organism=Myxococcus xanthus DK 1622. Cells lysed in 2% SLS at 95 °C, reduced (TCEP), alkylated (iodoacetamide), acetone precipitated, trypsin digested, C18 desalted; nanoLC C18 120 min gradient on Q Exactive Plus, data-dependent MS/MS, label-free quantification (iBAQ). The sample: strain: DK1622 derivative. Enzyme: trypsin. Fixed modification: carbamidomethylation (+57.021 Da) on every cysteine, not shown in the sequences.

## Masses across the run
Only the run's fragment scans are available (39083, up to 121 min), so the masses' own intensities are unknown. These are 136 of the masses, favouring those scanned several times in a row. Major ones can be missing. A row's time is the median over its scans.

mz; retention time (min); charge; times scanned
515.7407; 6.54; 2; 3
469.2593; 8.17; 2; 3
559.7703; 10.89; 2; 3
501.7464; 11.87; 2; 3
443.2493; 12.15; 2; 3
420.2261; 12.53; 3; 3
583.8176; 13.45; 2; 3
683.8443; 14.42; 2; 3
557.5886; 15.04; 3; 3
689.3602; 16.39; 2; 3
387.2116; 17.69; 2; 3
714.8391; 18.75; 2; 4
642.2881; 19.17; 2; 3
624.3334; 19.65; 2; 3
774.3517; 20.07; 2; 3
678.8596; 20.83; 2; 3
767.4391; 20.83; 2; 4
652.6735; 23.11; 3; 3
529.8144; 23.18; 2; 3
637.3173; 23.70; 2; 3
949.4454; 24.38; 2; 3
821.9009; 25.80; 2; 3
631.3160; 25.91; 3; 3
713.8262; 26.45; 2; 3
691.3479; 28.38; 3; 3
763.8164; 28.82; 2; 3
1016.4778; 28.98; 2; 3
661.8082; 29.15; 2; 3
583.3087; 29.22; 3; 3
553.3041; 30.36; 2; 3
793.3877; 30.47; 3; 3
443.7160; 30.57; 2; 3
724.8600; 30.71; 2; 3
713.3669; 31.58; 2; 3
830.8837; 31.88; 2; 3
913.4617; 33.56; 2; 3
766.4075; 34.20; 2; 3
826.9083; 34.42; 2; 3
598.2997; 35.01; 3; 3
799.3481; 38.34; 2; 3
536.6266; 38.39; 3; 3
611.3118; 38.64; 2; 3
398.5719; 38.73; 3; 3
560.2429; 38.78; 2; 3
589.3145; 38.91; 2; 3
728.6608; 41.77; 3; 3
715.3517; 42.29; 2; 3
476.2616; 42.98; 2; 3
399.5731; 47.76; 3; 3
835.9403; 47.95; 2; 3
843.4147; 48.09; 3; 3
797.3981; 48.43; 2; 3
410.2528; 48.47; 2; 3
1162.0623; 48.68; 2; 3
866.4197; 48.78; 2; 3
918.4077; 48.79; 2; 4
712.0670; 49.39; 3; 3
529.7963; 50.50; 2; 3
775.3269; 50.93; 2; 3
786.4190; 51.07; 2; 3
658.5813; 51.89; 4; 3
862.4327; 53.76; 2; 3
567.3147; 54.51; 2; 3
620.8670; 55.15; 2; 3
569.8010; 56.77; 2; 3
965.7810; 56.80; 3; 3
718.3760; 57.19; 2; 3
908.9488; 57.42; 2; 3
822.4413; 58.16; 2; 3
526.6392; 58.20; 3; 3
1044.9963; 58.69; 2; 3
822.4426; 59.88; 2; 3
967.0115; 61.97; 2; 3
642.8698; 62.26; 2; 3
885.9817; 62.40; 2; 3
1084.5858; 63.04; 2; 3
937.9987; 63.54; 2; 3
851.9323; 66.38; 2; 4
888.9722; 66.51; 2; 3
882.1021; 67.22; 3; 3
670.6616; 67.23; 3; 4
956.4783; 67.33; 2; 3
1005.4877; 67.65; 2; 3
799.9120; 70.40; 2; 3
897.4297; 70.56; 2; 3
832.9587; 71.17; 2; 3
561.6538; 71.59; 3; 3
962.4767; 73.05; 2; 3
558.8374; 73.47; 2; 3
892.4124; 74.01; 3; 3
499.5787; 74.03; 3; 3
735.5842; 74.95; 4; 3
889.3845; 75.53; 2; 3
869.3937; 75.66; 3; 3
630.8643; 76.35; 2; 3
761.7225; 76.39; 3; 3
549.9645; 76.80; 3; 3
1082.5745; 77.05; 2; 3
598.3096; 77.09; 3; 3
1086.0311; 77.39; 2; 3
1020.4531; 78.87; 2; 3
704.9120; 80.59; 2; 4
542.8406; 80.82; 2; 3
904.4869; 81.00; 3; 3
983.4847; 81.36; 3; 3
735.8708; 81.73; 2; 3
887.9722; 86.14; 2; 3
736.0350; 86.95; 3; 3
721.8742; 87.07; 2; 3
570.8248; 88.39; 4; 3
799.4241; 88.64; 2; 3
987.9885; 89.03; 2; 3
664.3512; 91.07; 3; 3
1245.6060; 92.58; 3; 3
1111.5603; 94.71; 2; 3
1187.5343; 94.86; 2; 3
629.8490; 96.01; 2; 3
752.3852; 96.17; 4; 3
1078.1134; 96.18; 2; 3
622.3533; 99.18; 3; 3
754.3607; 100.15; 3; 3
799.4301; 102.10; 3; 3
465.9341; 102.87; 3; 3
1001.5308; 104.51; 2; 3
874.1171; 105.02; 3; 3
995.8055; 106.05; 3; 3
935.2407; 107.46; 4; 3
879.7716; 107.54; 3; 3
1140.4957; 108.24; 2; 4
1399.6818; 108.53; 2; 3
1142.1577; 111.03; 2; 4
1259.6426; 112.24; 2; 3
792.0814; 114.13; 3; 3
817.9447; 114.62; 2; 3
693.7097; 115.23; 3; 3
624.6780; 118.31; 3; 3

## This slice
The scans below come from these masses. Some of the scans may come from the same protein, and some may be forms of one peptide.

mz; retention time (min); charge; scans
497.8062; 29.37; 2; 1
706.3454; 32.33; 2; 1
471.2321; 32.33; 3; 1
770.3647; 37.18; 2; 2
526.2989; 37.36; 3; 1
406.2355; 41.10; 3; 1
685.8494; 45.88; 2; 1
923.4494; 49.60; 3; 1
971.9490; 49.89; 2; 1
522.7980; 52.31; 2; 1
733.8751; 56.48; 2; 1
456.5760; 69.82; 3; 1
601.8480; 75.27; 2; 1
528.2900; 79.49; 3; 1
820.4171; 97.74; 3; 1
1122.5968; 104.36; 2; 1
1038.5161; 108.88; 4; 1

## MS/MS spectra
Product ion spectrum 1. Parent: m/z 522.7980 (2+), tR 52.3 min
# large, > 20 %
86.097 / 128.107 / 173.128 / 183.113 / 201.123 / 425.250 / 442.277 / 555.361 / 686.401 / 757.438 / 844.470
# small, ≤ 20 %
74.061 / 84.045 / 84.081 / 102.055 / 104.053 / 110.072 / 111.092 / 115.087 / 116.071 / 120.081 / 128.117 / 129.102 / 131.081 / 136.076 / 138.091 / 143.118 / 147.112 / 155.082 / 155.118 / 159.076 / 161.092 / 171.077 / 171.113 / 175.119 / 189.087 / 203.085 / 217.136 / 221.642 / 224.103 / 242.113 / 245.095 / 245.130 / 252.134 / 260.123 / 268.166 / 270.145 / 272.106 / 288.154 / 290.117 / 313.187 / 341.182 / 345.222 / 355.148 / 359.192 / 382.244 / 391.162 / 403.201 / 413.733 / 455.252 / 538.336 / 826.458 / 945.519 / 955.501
ID: VTSAMLPGLR (confidence 99%)
Ions assigned:
74.061 → imm(T)
86.097 → imm(L/I)
104.053 → imm(M)
131.081 → internal SA-28
143.118 → internal GL-28
155.082 → internal PG
159.076 → internal SA
161.092 → internal TS-28
171.077 → internal TS-18
171.113 → internal GL
173.128 → a(2)
175.119 → y(1)
183.113 → b(2)-18
189.087 → internal TS
201.123 → b(2)
203.085 → internal AM
217.136 → internal ML-28
242.113 → internal TSA-18
245.130 → internal ML
260.123 → internal TSA
268.166 → internal LPG
270.145 → b(3)-18
272.106 → internal SAM-18
288.154 → b(3)
290.117 → internal SAM
341.182 → b(4)-18
345.222 → y(3)
359.192 → b(4)
391.162 → internal TSAM
403.201 → internal SAML
413.733 → y(8)-18^2+
425.250 → y(4)-17
442.277 → y(4)
538.336 → y(5)-17
555.361 → y(5)
686.401 → y(6)
757.438 → y(7)
826.458 → y(8)-18
844.470 → y(8)
945.519 → y(9)

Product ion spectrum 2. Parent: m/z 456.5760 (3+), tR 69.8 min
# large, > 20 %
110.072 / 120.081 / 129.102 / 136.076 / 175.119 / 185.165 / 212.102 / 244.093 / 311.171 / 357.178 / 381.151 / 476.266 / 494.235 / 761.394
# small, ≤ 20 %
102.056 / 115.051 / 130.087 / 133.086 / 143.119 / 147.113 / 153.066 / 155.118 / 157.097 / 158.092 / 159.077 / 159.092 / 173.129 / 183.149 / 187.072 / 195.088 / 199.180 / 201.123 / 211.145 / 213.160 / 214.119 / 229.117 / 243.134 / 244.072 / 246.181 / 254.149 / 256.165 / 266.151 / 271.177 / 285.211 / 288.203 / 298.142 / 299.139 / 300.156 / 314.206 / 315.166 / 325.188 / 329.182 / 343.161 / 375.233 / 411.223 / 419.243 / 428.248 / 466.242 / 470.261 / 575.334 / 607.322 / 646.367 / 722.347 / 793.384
ID: GHADLIDAVGMLR (confidence 99%)
Ions assigned:
110.072 → imm(H)
158.092 → y(1)-17
175.119 → y(1)
195.088 → b(2)
271.177 → y(2)-17
288.203 → y(2)
300.156 → internal ADL
343.161 → internal DAVG
381.151 → b(4)
419.243 → y(3)
466.242 → a(5)
476.266 → y(4)
494.235 → b(5)
575.334 → y(5)
607.322 → b(6)
646.367 → y(6)
722.347 → b(7)
761.394 → y(7)
793.384 → b(8)

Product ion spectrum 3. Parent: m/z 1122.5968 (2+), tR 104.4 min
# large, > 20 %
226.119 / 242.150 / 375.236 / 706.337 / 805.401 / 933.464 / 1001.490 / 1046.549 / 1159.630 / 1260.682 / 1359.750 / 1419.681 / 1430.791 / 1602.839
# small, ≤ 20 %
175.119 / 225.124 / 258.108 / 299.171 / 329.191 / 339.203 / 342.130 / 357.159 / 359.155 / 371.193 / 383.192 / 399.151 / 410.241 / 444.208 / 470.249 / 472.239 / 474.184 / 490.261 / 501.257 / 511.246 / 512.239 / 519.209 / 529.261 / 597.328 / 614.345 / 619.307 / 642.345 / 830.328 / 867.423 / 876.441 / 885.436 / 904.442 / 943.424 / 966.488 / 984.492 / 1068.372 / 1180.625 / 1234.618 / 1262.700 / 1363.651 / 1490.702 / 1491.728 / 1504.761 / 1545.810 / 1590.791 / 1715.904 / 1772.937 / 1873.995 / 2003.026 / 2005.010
ID: IQETGLGDAVTLLGAVSEDTVR (confidence 90%)
Ions assigned:
175.119 → y(1)
225.124 → b(2)-17
242.150 → b(2)
258.108 → internal QE
359.155 → internal QET
371.193 → b(3)
375.236 → y(3)
472.239 → b(4)
490.261 → y(4)
511.246 → b(5)-18
512.239 → b(5)-17
529.261 → b(5)
619.307 → y(5)
642.345 → b(6)
706.337 → y(6)
805.401 → y(7)
867.423 → b(9)-18
876.441 → y(8)
885.436 → b(9)
933.464 → y(9)
966.488 → b(10)-18
984.492 → b(10)
1046.549 → y(10)
1159.630 → y(11)
1180.625 → b(12)-18
1260.682 → y(12)
1359.750 → y(13)
1430.791 → y(14)
1545.810 → y(15)
1602.839 → y(16)
1715.904 → y(17)
1772.937 → y(18)
1873.995 → y(19)
2003.026 → y(20)

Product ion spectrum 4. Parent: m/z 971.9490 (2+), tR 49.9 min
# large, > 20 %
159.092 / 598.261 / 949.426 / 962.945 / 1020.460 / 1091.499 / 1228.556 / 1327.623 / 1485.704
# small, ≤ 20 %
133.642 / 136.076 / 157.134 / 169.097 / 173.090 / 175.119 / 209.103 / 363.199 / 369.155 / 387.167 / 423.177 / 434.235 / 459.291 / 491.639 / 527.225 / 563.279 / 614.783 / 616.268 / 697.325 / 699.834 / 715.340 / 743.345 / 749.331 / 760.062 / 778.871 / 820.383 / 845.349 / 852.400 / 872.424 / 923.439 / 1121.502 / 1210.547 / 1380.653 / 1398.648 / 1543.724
ID: EAWASAVHAAEAGEEATSR (confidence 99%)
Ions assigned:
159.092 → imm(W)
173.090 → a(2)
175.119 → y(1)
209.103 → internal HA
363.199 → y(3)
369.155 → b(3)-18
387.167 → b(3)
434.235 → y(4)
527.225 → b(5)-18
563.279 → y(5)
598.261 → b(6)-18
614.783 → y(12)^2+
616.268 → b(6)
697.325 → b(7)-18
699.834 → y(14)^2+
715.340 → b(7)
743.345 → y(15)^2+
778.871 → y(16)^2+
820.383 → y(8)
852.400 → b(8)
923.439 → b(9)
949.426 → y(9)
962.945 → prec-18^2+
1020.460 → y(10)
1091.499 → y(11)
1210.547 → y(12)-18
1228.556 → y(12)
1327.623 → y(13)
1380.653 → y(14)-18
1398.648 → y(14)
1485.704 → y(15)

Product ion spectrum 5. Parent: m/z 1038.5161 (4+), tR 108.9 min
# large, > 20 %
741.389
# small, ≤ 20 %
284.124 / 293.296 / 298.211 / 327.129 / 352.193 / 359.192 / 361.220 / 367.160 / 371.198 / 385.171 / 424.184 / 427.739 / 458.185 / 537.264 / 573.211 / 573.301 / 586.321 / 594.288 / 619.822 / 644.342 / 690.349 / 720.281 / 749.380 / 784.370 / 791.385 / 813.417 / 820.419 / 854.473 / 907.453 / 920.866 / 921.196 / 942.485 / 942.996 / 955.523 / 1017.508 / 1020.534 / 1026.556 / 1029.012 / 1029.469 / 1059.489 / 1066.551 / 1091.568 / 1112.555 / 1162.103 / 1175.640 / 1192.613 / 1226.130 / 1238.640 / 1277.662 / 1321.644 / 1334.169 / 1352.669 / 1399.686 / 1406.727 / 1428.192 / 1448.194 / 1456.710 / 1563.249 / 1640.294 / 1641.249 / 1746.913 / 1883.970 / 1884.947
ID: SMSTDLRPEGFVTVLLHPGWVQTDMGGPDATLPAPDSVR as its M+1 isotope (confidence 90%)
Ions assigned:
284.124 → internal PEG
327.129 → internal GGPD
361.220 → y(3)
371.198 → y(7)^2+
385.171 → internal PDAT
427.739 → y(8)^2+
573.301 → y(5)
619.822 → y(12)^2+
644.342 → y(6)
741.389 → y(7)
854.473 → y(8)
942.485 → b(17)^2+
955.523 → y(9)
1026.556 → y(10)
1112.555 → b(20)^2+
1162.103 → b(21)^2+
1226.130 → b(22)^2+
1238.640 → y(12)
1277.662 → y(13)-18
1334.169 → b(24)^2+
1352.669 → y(14)
1399.686 → b(25)^2+
1428.192 → b(26)^2+
1448.194 → b(27)-17^2+
1456.710 → b(27)^2+
1746.913 → b(16)
1883.970 → b(17)

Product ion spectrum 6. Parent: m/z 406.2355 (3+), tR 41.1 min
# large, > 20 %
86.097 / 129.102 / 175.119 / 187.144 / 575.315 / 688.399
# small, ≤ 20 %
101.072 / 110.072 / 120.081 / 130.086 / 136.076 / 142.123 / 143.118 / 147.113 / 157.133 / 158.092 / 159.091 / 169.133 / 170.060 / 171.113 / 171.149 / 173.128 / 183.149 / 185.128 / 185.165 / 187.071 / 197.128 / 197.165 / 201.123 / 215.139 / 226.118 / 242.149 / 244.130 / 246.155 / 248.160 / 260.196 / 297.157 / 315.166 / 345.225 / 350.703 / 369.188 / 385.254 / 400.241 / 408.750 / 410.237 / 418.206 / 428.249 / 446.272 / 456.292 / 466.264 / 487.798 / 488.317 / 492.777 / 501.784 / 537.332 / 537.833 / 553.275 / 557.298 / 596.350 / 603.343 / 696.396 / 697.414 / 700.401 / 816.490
ID: TLADKLETVAR (confidence 99%)
Ions assigned:
86.097 → imm(L/I)
143.118 → internal VA-28
157.133 → internal LA-28
158.092 → y(1)-17
171.113 → internal VA
173.128 → internal TV-28
175.119 → y(1)
185.128 → internal LA
187.071 → internal AD
187.144 → a(2)
197.128 → b(2)-18
201.123 → internal TV
215.139 → b(2)
244.130 → internal DK
246.155 → y(2)
315.166 → internal ADK
345.225 → y(3)
400.241 → y(7)-17^2+
408.750 → y(7)^2+
428.249 → internal LADK
446.272 → y(4)
466.264 → y(8)^2+
492.777 → y(9)-18^2+
501.784 → y(9)^2+
575.315 → y(5)
688.399 → y(6)
816.490 → y(7)

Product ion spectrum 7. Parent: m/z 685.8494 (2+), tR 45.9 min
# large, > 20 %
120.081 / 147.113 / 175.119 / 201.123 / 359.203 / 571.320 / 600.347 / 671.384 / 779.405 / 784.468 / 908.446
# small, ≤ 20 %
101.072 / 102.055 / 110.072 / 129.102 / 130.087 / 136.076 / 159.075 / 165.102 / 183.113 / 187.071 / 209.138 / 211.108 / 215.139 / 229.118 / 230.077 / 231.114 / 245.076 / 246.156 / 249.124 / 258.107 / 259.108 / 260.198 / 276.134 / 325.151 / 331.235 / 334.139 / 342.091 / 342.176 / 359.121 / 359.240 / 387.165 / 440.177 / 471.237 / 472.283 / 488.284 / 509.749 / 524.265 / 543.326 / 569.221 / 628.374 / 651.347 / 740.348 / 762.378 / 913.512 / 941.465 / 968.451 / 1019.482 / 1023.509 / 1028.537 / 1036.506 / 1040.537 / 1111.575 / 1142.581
ID: EVNDELAGALPSR (confidence 99%)
Ions assigned:
102.055 → a(1)
175.119 → y(1)
201.123 → a(2)
211.108 → b(2)-18
229.118 → b(2)
230.077 → internal ND
245.076 → internal DE
325.151 → b(3)-18
342.176 → y(3)-17
359.121 → internal NDE
359.203 → y(3)
440.177 → b(4)-18
472.283 → y(4)
543.326 → y(5)
569.221 → b(5)-18
600.347 → y(6)
671.384 → y(7)
784.468 → y(8)
913.512 → y(9)
1028.537 → y(10)
1142.581 → y(11)
Further peaks fit a co-eluting peptide: DAFQEQYELAR (2+), giving b(2) 187.071, y(2) 246.156, b(3) 334.139, y(3) 359.240, y(4) 488.284, y(5) 651.347, y(6) 779.405, y(7) 908.446, y(8) 1036.506

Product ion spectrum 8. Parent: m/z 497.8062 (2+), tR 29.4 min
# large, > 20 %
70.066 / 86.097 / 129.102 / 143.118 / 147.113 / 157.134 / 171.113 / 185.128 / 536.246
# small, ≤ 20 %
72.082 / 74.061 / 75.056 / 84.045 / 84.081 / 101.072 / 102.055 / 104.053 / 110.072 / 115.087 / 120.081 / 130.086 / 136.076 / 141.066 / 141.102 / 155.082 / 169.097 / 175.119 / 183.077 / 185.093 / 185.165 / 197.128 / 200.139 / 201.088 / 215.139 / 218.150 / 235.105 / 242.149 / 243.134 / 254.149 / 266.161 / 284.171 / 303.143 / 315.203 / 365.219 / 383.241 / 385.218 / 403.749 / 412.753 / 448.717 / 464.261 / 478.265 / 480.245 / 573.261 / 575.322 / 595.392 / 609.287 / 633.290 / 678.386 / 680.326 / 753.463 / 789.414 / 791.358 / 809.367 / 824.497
ID: GIAGTVLVHK (confidence 99%)
Ions assigned:
72.082 → imm(V)
74.061 → imm(T)
84.081 → imm(K-17)
86.097 → imm(L/I)
110.072 → imm(H)
129.102 → y(1)-18
130.086 → y(1)-17
143.118 → a(2)
147.113 → y(1)
171.113 → b(2)
242.149 → b(3)
266.161 → y(2)-18
284.171 → y(2)
383.241 → y(3)
403.749 → y(8)-18^2+
412.753 → y(8)^2+
595.392 → y(5)
753.463 → y(7)
824.497 → y(8)

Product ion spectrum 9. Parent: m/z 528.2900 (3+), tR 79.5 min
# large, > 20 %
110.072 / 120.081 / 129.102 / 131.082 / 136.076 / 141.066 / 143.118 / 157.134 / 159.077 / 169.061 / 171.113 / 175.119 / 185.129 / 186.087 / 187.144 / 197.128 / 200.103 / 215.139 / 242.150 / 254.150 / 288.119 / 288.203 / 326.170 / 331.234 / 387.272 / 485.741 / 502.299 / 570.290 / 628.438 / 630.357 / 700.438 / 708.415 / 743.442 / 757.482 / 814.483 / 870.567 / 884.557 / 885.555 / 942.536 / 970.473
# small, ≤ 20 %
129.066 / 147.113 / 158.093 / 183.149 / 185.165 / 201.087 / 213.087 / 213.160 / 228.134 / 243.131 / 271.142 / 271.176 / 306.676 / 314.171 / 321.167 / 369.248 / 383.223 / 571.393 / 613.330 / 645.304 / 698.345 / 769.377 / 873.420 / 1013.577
ID: VAGAAAEAGAALQDVLR (confidence 99%)
Ions assigned:
143.118 → a(2)
158.093 → y(1)-17
171.113 → b(2)
175.119 → y(1)
200.103 → internal AGA
228.134 → b(3)
271.142 → internal AGAA
271.176 → y(2)-17
288.203 → y(2)
306.676 → y(5)-18^2+
387.272 → y(3)
502.299 → y(4)
570.290 → b(7)
613.330 → y(5)-17
630.357 → y(5)
698.345 → b(9)
743.442 → y(6)
769.377 → b(10)
814.483 → y(7)
942.536 → y(9)
1013.577 → y(10)

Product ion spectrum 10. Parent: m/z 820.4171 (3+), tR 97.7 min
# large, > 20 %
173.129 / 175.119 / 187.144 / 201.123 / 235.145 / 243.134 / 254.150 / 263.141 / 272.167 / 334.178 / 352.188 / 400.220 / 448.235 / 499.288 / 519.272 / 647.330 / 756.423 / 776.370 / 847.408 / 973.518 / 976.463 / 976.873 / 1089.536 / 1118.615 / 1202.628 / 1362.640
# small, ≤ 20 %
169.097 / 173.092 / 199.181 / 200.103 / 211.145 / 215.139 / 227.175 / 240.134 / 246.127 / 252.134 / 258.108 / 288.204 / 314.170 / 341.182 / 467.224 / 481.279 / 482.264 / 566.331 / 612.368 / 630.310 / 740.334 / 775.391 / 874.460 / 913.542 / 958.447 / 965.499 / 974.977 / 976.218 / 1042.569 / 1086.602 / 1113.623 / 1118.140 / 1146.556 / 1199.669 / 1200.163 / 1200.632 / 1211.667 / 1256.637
ID: unidentified

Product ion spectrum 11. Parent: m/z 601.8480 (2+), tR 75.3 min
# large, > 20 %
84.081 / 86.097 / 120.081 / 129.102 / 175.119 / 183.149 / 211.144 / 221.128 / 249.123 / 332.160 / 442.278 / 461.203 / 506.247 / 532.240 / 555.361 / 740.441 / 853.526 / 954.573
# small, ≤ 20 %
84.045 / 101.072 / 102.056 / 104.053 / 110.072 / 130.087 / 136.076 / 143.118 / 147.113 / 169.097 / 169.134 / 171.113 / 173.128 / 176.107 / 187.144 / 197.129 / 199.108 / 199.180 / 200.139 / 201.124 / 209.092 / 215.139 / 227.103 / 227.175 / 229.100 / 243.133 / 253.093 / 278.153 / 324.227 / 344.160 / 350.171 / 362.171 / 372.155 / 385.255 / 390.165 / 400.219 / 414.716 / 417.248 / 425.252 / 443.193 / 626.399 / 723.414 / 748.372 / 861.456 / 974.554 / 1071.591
ID: TFTINALGPLR (confidence 99%)
Ions assigned:
86.097 → imm(L/I)
120.081 → imm(F)
143.118 → internal LG-28
171.113 → internal LG
175.119 → y(1)
183.149 → internal PL-28
187.144 → internal TI-28
197.129 → internal TI-18
211.144 → internal PL
215.139 → internal TI
221.128 → a(2)
249.123 → b(2)
332.160 → b(3)-18
350.171 → b(3)
385.255 → y(3)
400.219 → internal TINA
425.252 → y(4)-17
442.278 → y(4)
555.361 → y(5)
626.399 → y(6)
723.414 → y(7)-17
740.441 → y(7)
853.526 → y(8)
954.573 → y(9)

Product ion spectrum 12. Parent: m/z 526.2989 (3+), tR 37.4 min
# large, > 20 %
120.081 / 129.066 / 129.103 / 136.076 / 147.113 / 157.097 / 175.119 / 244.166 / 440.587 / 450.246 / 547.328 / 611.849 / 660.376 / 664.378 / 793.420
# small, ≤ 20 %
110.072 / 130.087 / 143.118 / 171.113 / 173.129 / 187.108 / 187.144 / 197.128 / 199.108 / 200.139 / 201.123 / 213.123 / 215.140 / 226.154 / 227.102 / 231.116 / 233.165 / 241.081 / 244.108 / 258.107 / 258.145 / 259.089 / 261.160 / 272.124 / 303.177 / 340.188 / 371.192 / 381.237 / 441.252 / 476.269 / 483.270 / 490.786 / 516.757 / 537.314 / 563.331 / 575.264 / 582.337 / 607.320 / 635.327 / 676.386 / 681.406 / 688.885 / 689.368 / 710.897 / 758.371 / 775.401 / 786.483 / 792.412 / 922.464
ID: GVTPELVSTRPPPAR (confidence 99%)
Ions assigned:
129.103 → a(2)
157.097 → b(2)
175.119 → y(1)
258.145 → b(3)
340.188 → internal PEL
440.587 → y(12)^3+
441.252 → y(8)^2+
490.786 → y(9)^2+
537.314 → y(5)
547.328 → y(10)^2+
611.849 → y(11)^2+
660.376 → y(12)^2+
676.386 → y(6)-17
710.897 → y(13)^2+

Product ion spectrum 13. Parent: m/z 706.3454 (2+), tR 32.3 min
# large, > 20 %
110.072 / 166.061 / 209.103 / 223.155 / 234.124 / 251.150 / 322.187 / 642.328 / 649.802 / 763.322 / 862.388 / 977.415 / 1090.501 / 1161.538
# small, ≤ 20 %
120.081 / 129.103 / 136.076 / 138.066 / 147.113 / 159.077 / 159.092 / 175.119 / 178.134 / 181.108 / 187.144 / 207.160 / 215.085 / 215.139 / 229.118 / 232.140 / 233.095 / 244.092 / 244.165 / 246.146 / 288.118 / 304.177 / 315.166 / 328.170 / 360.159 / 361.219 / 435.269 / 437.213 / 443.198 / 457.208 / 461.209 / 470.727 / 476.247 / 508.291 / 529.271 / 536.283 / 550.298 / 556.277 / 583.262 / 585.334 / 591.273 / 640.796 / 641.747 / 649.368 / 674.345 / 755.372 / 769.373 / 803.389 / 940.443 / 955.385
ID: IHALDVGDDDSVR (confidence 99%)
Ions assigned:
110.072 → imm(H)
175.119 → y(1)
181.108 → internal HA-28
209.103 → internal HA
223.155 → a(2)
229.118 → internal LD
251.150 → b(2)
304.177 → b(3)-18
322.187 → b(3)
361.219 → y(3)
435.269 → b(4)
437.213 → internal HALD
476.247 → y(4)
550.298 → b(5)
591.273 → y(5)
640.796 → y(12)-18^2+
649.368 → b(6)
649.802 → y(12)^2+
763.322 → y(7)
862.388 → y(8)
977.415 → y(9)
1090.501 → y(10)
1161.538 → y(11)
Further peaks fit a co-eluting peptide: SAEWHELEAEGR (2+), giving b(2) 159.077, y(2) 232.140, b(3) 288.118, y(6) 674.345, y(7) 803.389, y(8) 940.443

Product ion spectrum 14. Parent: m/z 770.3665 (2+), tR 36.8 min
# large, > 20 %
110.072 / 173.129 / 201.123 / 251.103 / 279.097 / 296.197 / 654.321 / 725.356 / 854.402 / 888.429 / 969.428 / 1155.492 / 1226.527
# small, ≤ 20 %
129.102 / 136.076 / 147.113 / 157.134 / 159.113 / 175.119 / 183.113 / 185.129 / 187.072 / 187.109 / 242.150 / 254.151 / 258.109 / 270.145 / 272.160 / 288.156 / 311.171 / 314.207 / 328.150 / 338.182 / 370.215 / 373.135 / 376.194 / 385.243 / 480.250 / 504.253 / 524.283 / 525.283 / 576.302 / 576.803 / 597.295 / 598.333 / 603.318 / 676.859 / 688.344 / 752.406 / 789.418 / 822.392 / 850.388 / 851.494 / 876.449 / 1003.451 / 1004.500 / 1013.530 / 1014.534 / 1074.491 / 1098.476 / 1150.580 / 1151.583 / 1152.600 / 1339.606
ID: LSIAGEDEAGGTTYR (confidence 99%)
Ions assigned:
136.076 → imm(Y)
157.134 → internal IA-28
173.129 → a(2)
175.119 → y(1)
183.113 → b(2)-18
185.129 → internal IA
187.072 → internal GE
201.123 → b(2)
242.150 → internal IAG
254.151 → internal SIA-18
258.109 → internal AGE
272.160 → internal SIA
296.197 → b(3)-18
314.207 → b(3)
338.182 → y(2)
373.135 → internal AGED
385.243 → b(4)
597.295 → y(5)
654.321 → y(6)
725.356 → y(7)
854.402 → y(8)
969.428 → y(9)
1098.476 → y(10)
1155.492 → y(11)
1226.527 → y(12)
1339.606 → y(13)

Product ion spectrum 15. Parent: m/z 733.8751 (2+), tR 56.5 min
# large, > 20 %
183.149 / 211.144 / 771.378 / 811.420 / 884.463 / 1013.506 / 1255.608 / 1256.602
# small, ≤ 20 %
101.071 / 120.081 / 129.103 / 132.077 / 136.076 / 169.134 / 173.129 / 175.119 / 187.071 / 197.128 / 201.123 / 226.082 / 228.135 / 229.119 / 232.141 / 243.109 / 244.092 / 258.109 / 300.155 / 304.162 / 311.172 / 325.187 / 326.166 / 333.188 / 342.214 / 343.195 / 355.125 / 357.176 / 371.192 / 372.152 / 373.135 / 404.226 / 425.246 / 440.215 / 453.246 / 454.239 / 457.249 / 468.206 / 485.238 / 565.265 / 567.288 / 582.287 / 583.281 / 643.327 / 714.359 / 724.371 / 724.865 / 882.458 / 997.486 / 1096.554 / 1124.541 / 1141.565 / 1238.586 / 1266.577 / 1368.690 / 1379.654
ID: LDAAVDAPAWPGAGR (confidence 99%)
Ions assigned:
175.119 → y(1)
201.123 → a(2)
229.119 → b(2)
232.141 → y(2)
258.109 → internal DAA
300.155 → b(3)
343.195 → a(4)
357.176 → internal DAAV
371.192 → b(4)
457.249 → y(5)
643.327 → y(6)
724.865 → prec-18^2+
811.420 → y(8)
882.458 → y(9)
997.486 → y(10)
1096.554 → y(11)
Further peaks fit a co-eluting peptide: PINQELGFYATGR (2+), giving b(2) 211.144, b(3) 325.187, y(3) 333.188, y(4) 404.226, b(4) 453.246, y(5) 567.288, b(5) 582.287, y(6) 714.359, y(7) 771.378, y(8) 884.463, y(9) 1013.506, y(10) 1141.565, y(11) 1255.608, y(12) 1368.690

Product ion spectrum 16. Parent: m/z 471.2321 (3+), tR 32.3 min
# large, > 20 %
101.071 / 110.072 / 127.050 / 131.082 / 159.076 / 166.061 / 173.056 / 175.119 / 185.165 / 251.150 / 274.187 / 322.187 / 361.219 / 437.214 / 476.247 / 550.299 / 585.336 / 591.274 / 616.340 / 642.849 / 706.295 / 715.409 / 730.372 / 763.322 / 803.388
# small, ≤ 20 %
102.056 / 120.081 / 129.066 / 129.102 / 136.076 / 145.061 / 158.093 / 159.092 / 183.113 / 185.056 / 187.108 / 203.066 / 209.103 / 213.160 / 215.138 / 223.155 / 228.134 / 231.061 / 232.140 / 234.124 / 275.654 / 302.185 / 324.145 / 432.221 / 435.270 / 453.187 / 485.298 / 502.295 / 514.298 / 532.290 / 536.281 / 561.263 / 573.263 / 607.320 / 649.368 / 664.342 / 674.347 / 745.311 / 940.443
Same neutral mass as scan 13, at another charge and at about the same time. Recurring here: scan 13's b(4), b(5), b(6), y(1), y(3), y(4), y(5) and y(7).
ID: IHALDVGDDDSVR (confidence 99%)
Ions assigned:
110.072 → imm(H)
145.061 → internal GD-28
158.093 → y(1)-17
173.056 → internal GD
175.119 → y(1)
185.056 → internal DS-18
187.108 → internal SV
203.066 → internal DS
209.103 → internal HA
223.155 → a(2)
231.061 → internal DD
251.150 → b(2)
274.187 → y(2)
275.654 → b(5)^2+
322.187 → b(3)
361.219 → y(3)
435.270 → b(4)
437.214 → internal HALD
476.247 → y(4)
532.290 → b(5)-18
550.299 → b(5)
573.263 → y(5)-18
591.274 → y(5)
649.368 → b(6)
706.295 → y(6)
745.311 → y(7)-18
763.322 → y(7)
Further peaks fit a co-eluting peptide: SAEWHELEAEGR (3+), giving b(2) 159.076, y(2) 232.140, y(4) 432.221, y(5) 561.263, y(6) 674.347, y(7) 803.388, y(8) 940.443

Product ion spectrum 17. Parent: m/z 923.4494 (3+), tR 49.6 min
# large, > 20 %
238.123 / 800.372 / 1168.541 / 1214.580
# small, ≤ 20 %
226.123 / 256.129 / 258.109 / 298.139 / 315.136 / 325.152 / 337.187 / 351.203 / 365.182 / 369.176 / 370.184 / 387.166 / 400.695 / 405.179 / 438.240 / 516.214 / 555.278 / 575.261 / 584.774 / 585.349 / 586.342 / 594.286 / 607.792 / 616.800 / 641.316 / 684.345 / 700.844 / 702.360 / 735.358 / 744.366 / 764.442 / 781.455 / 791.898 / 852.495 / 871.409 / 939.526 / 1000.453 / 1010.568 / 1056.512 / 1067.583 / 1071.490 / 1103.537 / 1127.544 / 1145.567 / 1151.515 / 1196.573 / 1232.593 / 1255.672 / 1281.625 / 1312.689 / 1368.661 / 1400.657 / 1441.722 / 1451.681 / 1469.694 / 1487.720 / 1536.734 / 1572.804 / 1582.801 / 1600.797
ID: EPGVYRPSSTASPASLPAEAPQPGMDR (confidence 90%)
Ions assigned:
256.129 → a(3)
298.139 → internal PAE
365.182 → b(4)-18
369.176 → internal PAEA
400.695 → y(7)^2+
575.261 → y(5)
584.774 → y(11)^2+
594.286 → internal PAEAPQ
607.792 → b(12)-18^2+
616.800 → b(12)^2+
641.316 → y(12)^2+
684.345 → b(6)-18
700.844 → b(14)^2+
702.360 → b(6)
735.358 → b(15)-18^2+
744.366 → b(15)^2+
791.898 → b(16)-18^2+
800.372 → y(7)
871.409 → y(8)
1000.453 → y(9)
1056.512 → b(10)-18
1071.490 → y(10)
1103.537 → y(22)-17^2+
1127.544 → b(11)-18
1145.567 → b(11)
1151.515 → y(11)-17
1168.541 → y(11)
1214.580 → b(12)-18
1232.593 → b(12)
1281.625 → y(12)
1368.661 → y(13)
1469.694 → b(15)-18
1487.720 → b(15)
1572.804 → a(16)
1582.801 → b(16)-18
1600.797 → b(16)

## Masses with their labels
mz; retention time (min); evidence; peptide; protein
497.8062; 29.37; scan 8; GIAGTVLVHK; Dihydroxyacetone kinase family protein (Q1DEN7)
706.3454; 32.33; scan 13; IHALDVGDDDSVR; csgA
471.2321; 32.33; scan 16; IHALDVGDDDSVR; csgA
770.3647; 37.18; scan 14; LSIAGEDEAGGTTYR; Glycosyl transferase, group 1 family protein (Q1CVM3)
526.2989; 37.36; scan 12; GVTPELVSTRPPPAR; Glycosyl transferase, group 1 family protein (Q1CVM3)
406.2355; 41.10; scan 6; TLADKLETVAR; Glycosyl transferase, group 1 family protein (Q1CVM3)
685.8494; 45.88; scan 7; EVNDELAGALPSR; Glycosyl transferase, group 1 family protein (Q1CVM3)
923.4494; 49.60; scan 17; EPGVYRPSSTASPASLPAEAPQPGMDR; Dihydroxyacetone kinase family protein (Q1DEN7)
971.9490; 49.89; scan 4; EAWASAVHAAEAGEEATSR; Dihydroxyacetone kinase family protein (Q1DEN7)
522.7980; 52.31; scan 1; VTSAMLPGLR; csgA
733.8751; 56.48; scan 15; LDAAVDAPAWPGAGR; Dihydroxyacetone kinase family protein (Q1DEN7)
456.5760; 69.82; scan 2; GHADLIDAVGMLR; Glycosyl transferase, group 1 family protein (Q1CVM3)
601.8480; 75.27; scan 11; TFTINALGPLR; csgA
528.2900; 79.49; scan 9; VAGAAAEAGAALQDVLR; Dihydroxyacetone kinase family protein (Q1DEN7)
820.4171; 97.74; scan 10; no label; -
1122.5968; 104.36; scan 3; IQETGLGDAVTLLGAVSEDTVR; Glycosyl transferase, group 1 family protein (Q1CVM3)
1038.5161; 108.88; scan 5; SMSTDLRPEGFVTVLLHPGWVQTDMGGPDATLPAPDSVR as its M+1 isotope; csgA

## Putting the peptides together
- Scans 1, 5, 11, 13 and 16: 4 peptides of CsgA protein (csgA, Q1DCS2). These scans cover residues 53-65, 103-123 and 164-202 of its 229 residues.
- Scans 2, 3, 6, 7, 12 and 14: 6 peptides of Glycosyl transferase, group 1 family protein (MXAN_7445, Q1CVM3). These scans cover residues 34-48, 189-201, 242-254, 262-276, 283-304 and 364-374 of its 412 residues.
- Scans 4, 8, 9, 15 and 17: 5 peptides of Dihydroxyacetone kinase family protein (MXAN_0618, Q1DEN7). These scans cover residues 152-178, 322-336, 340-366 and 510-528 of its 566 residues.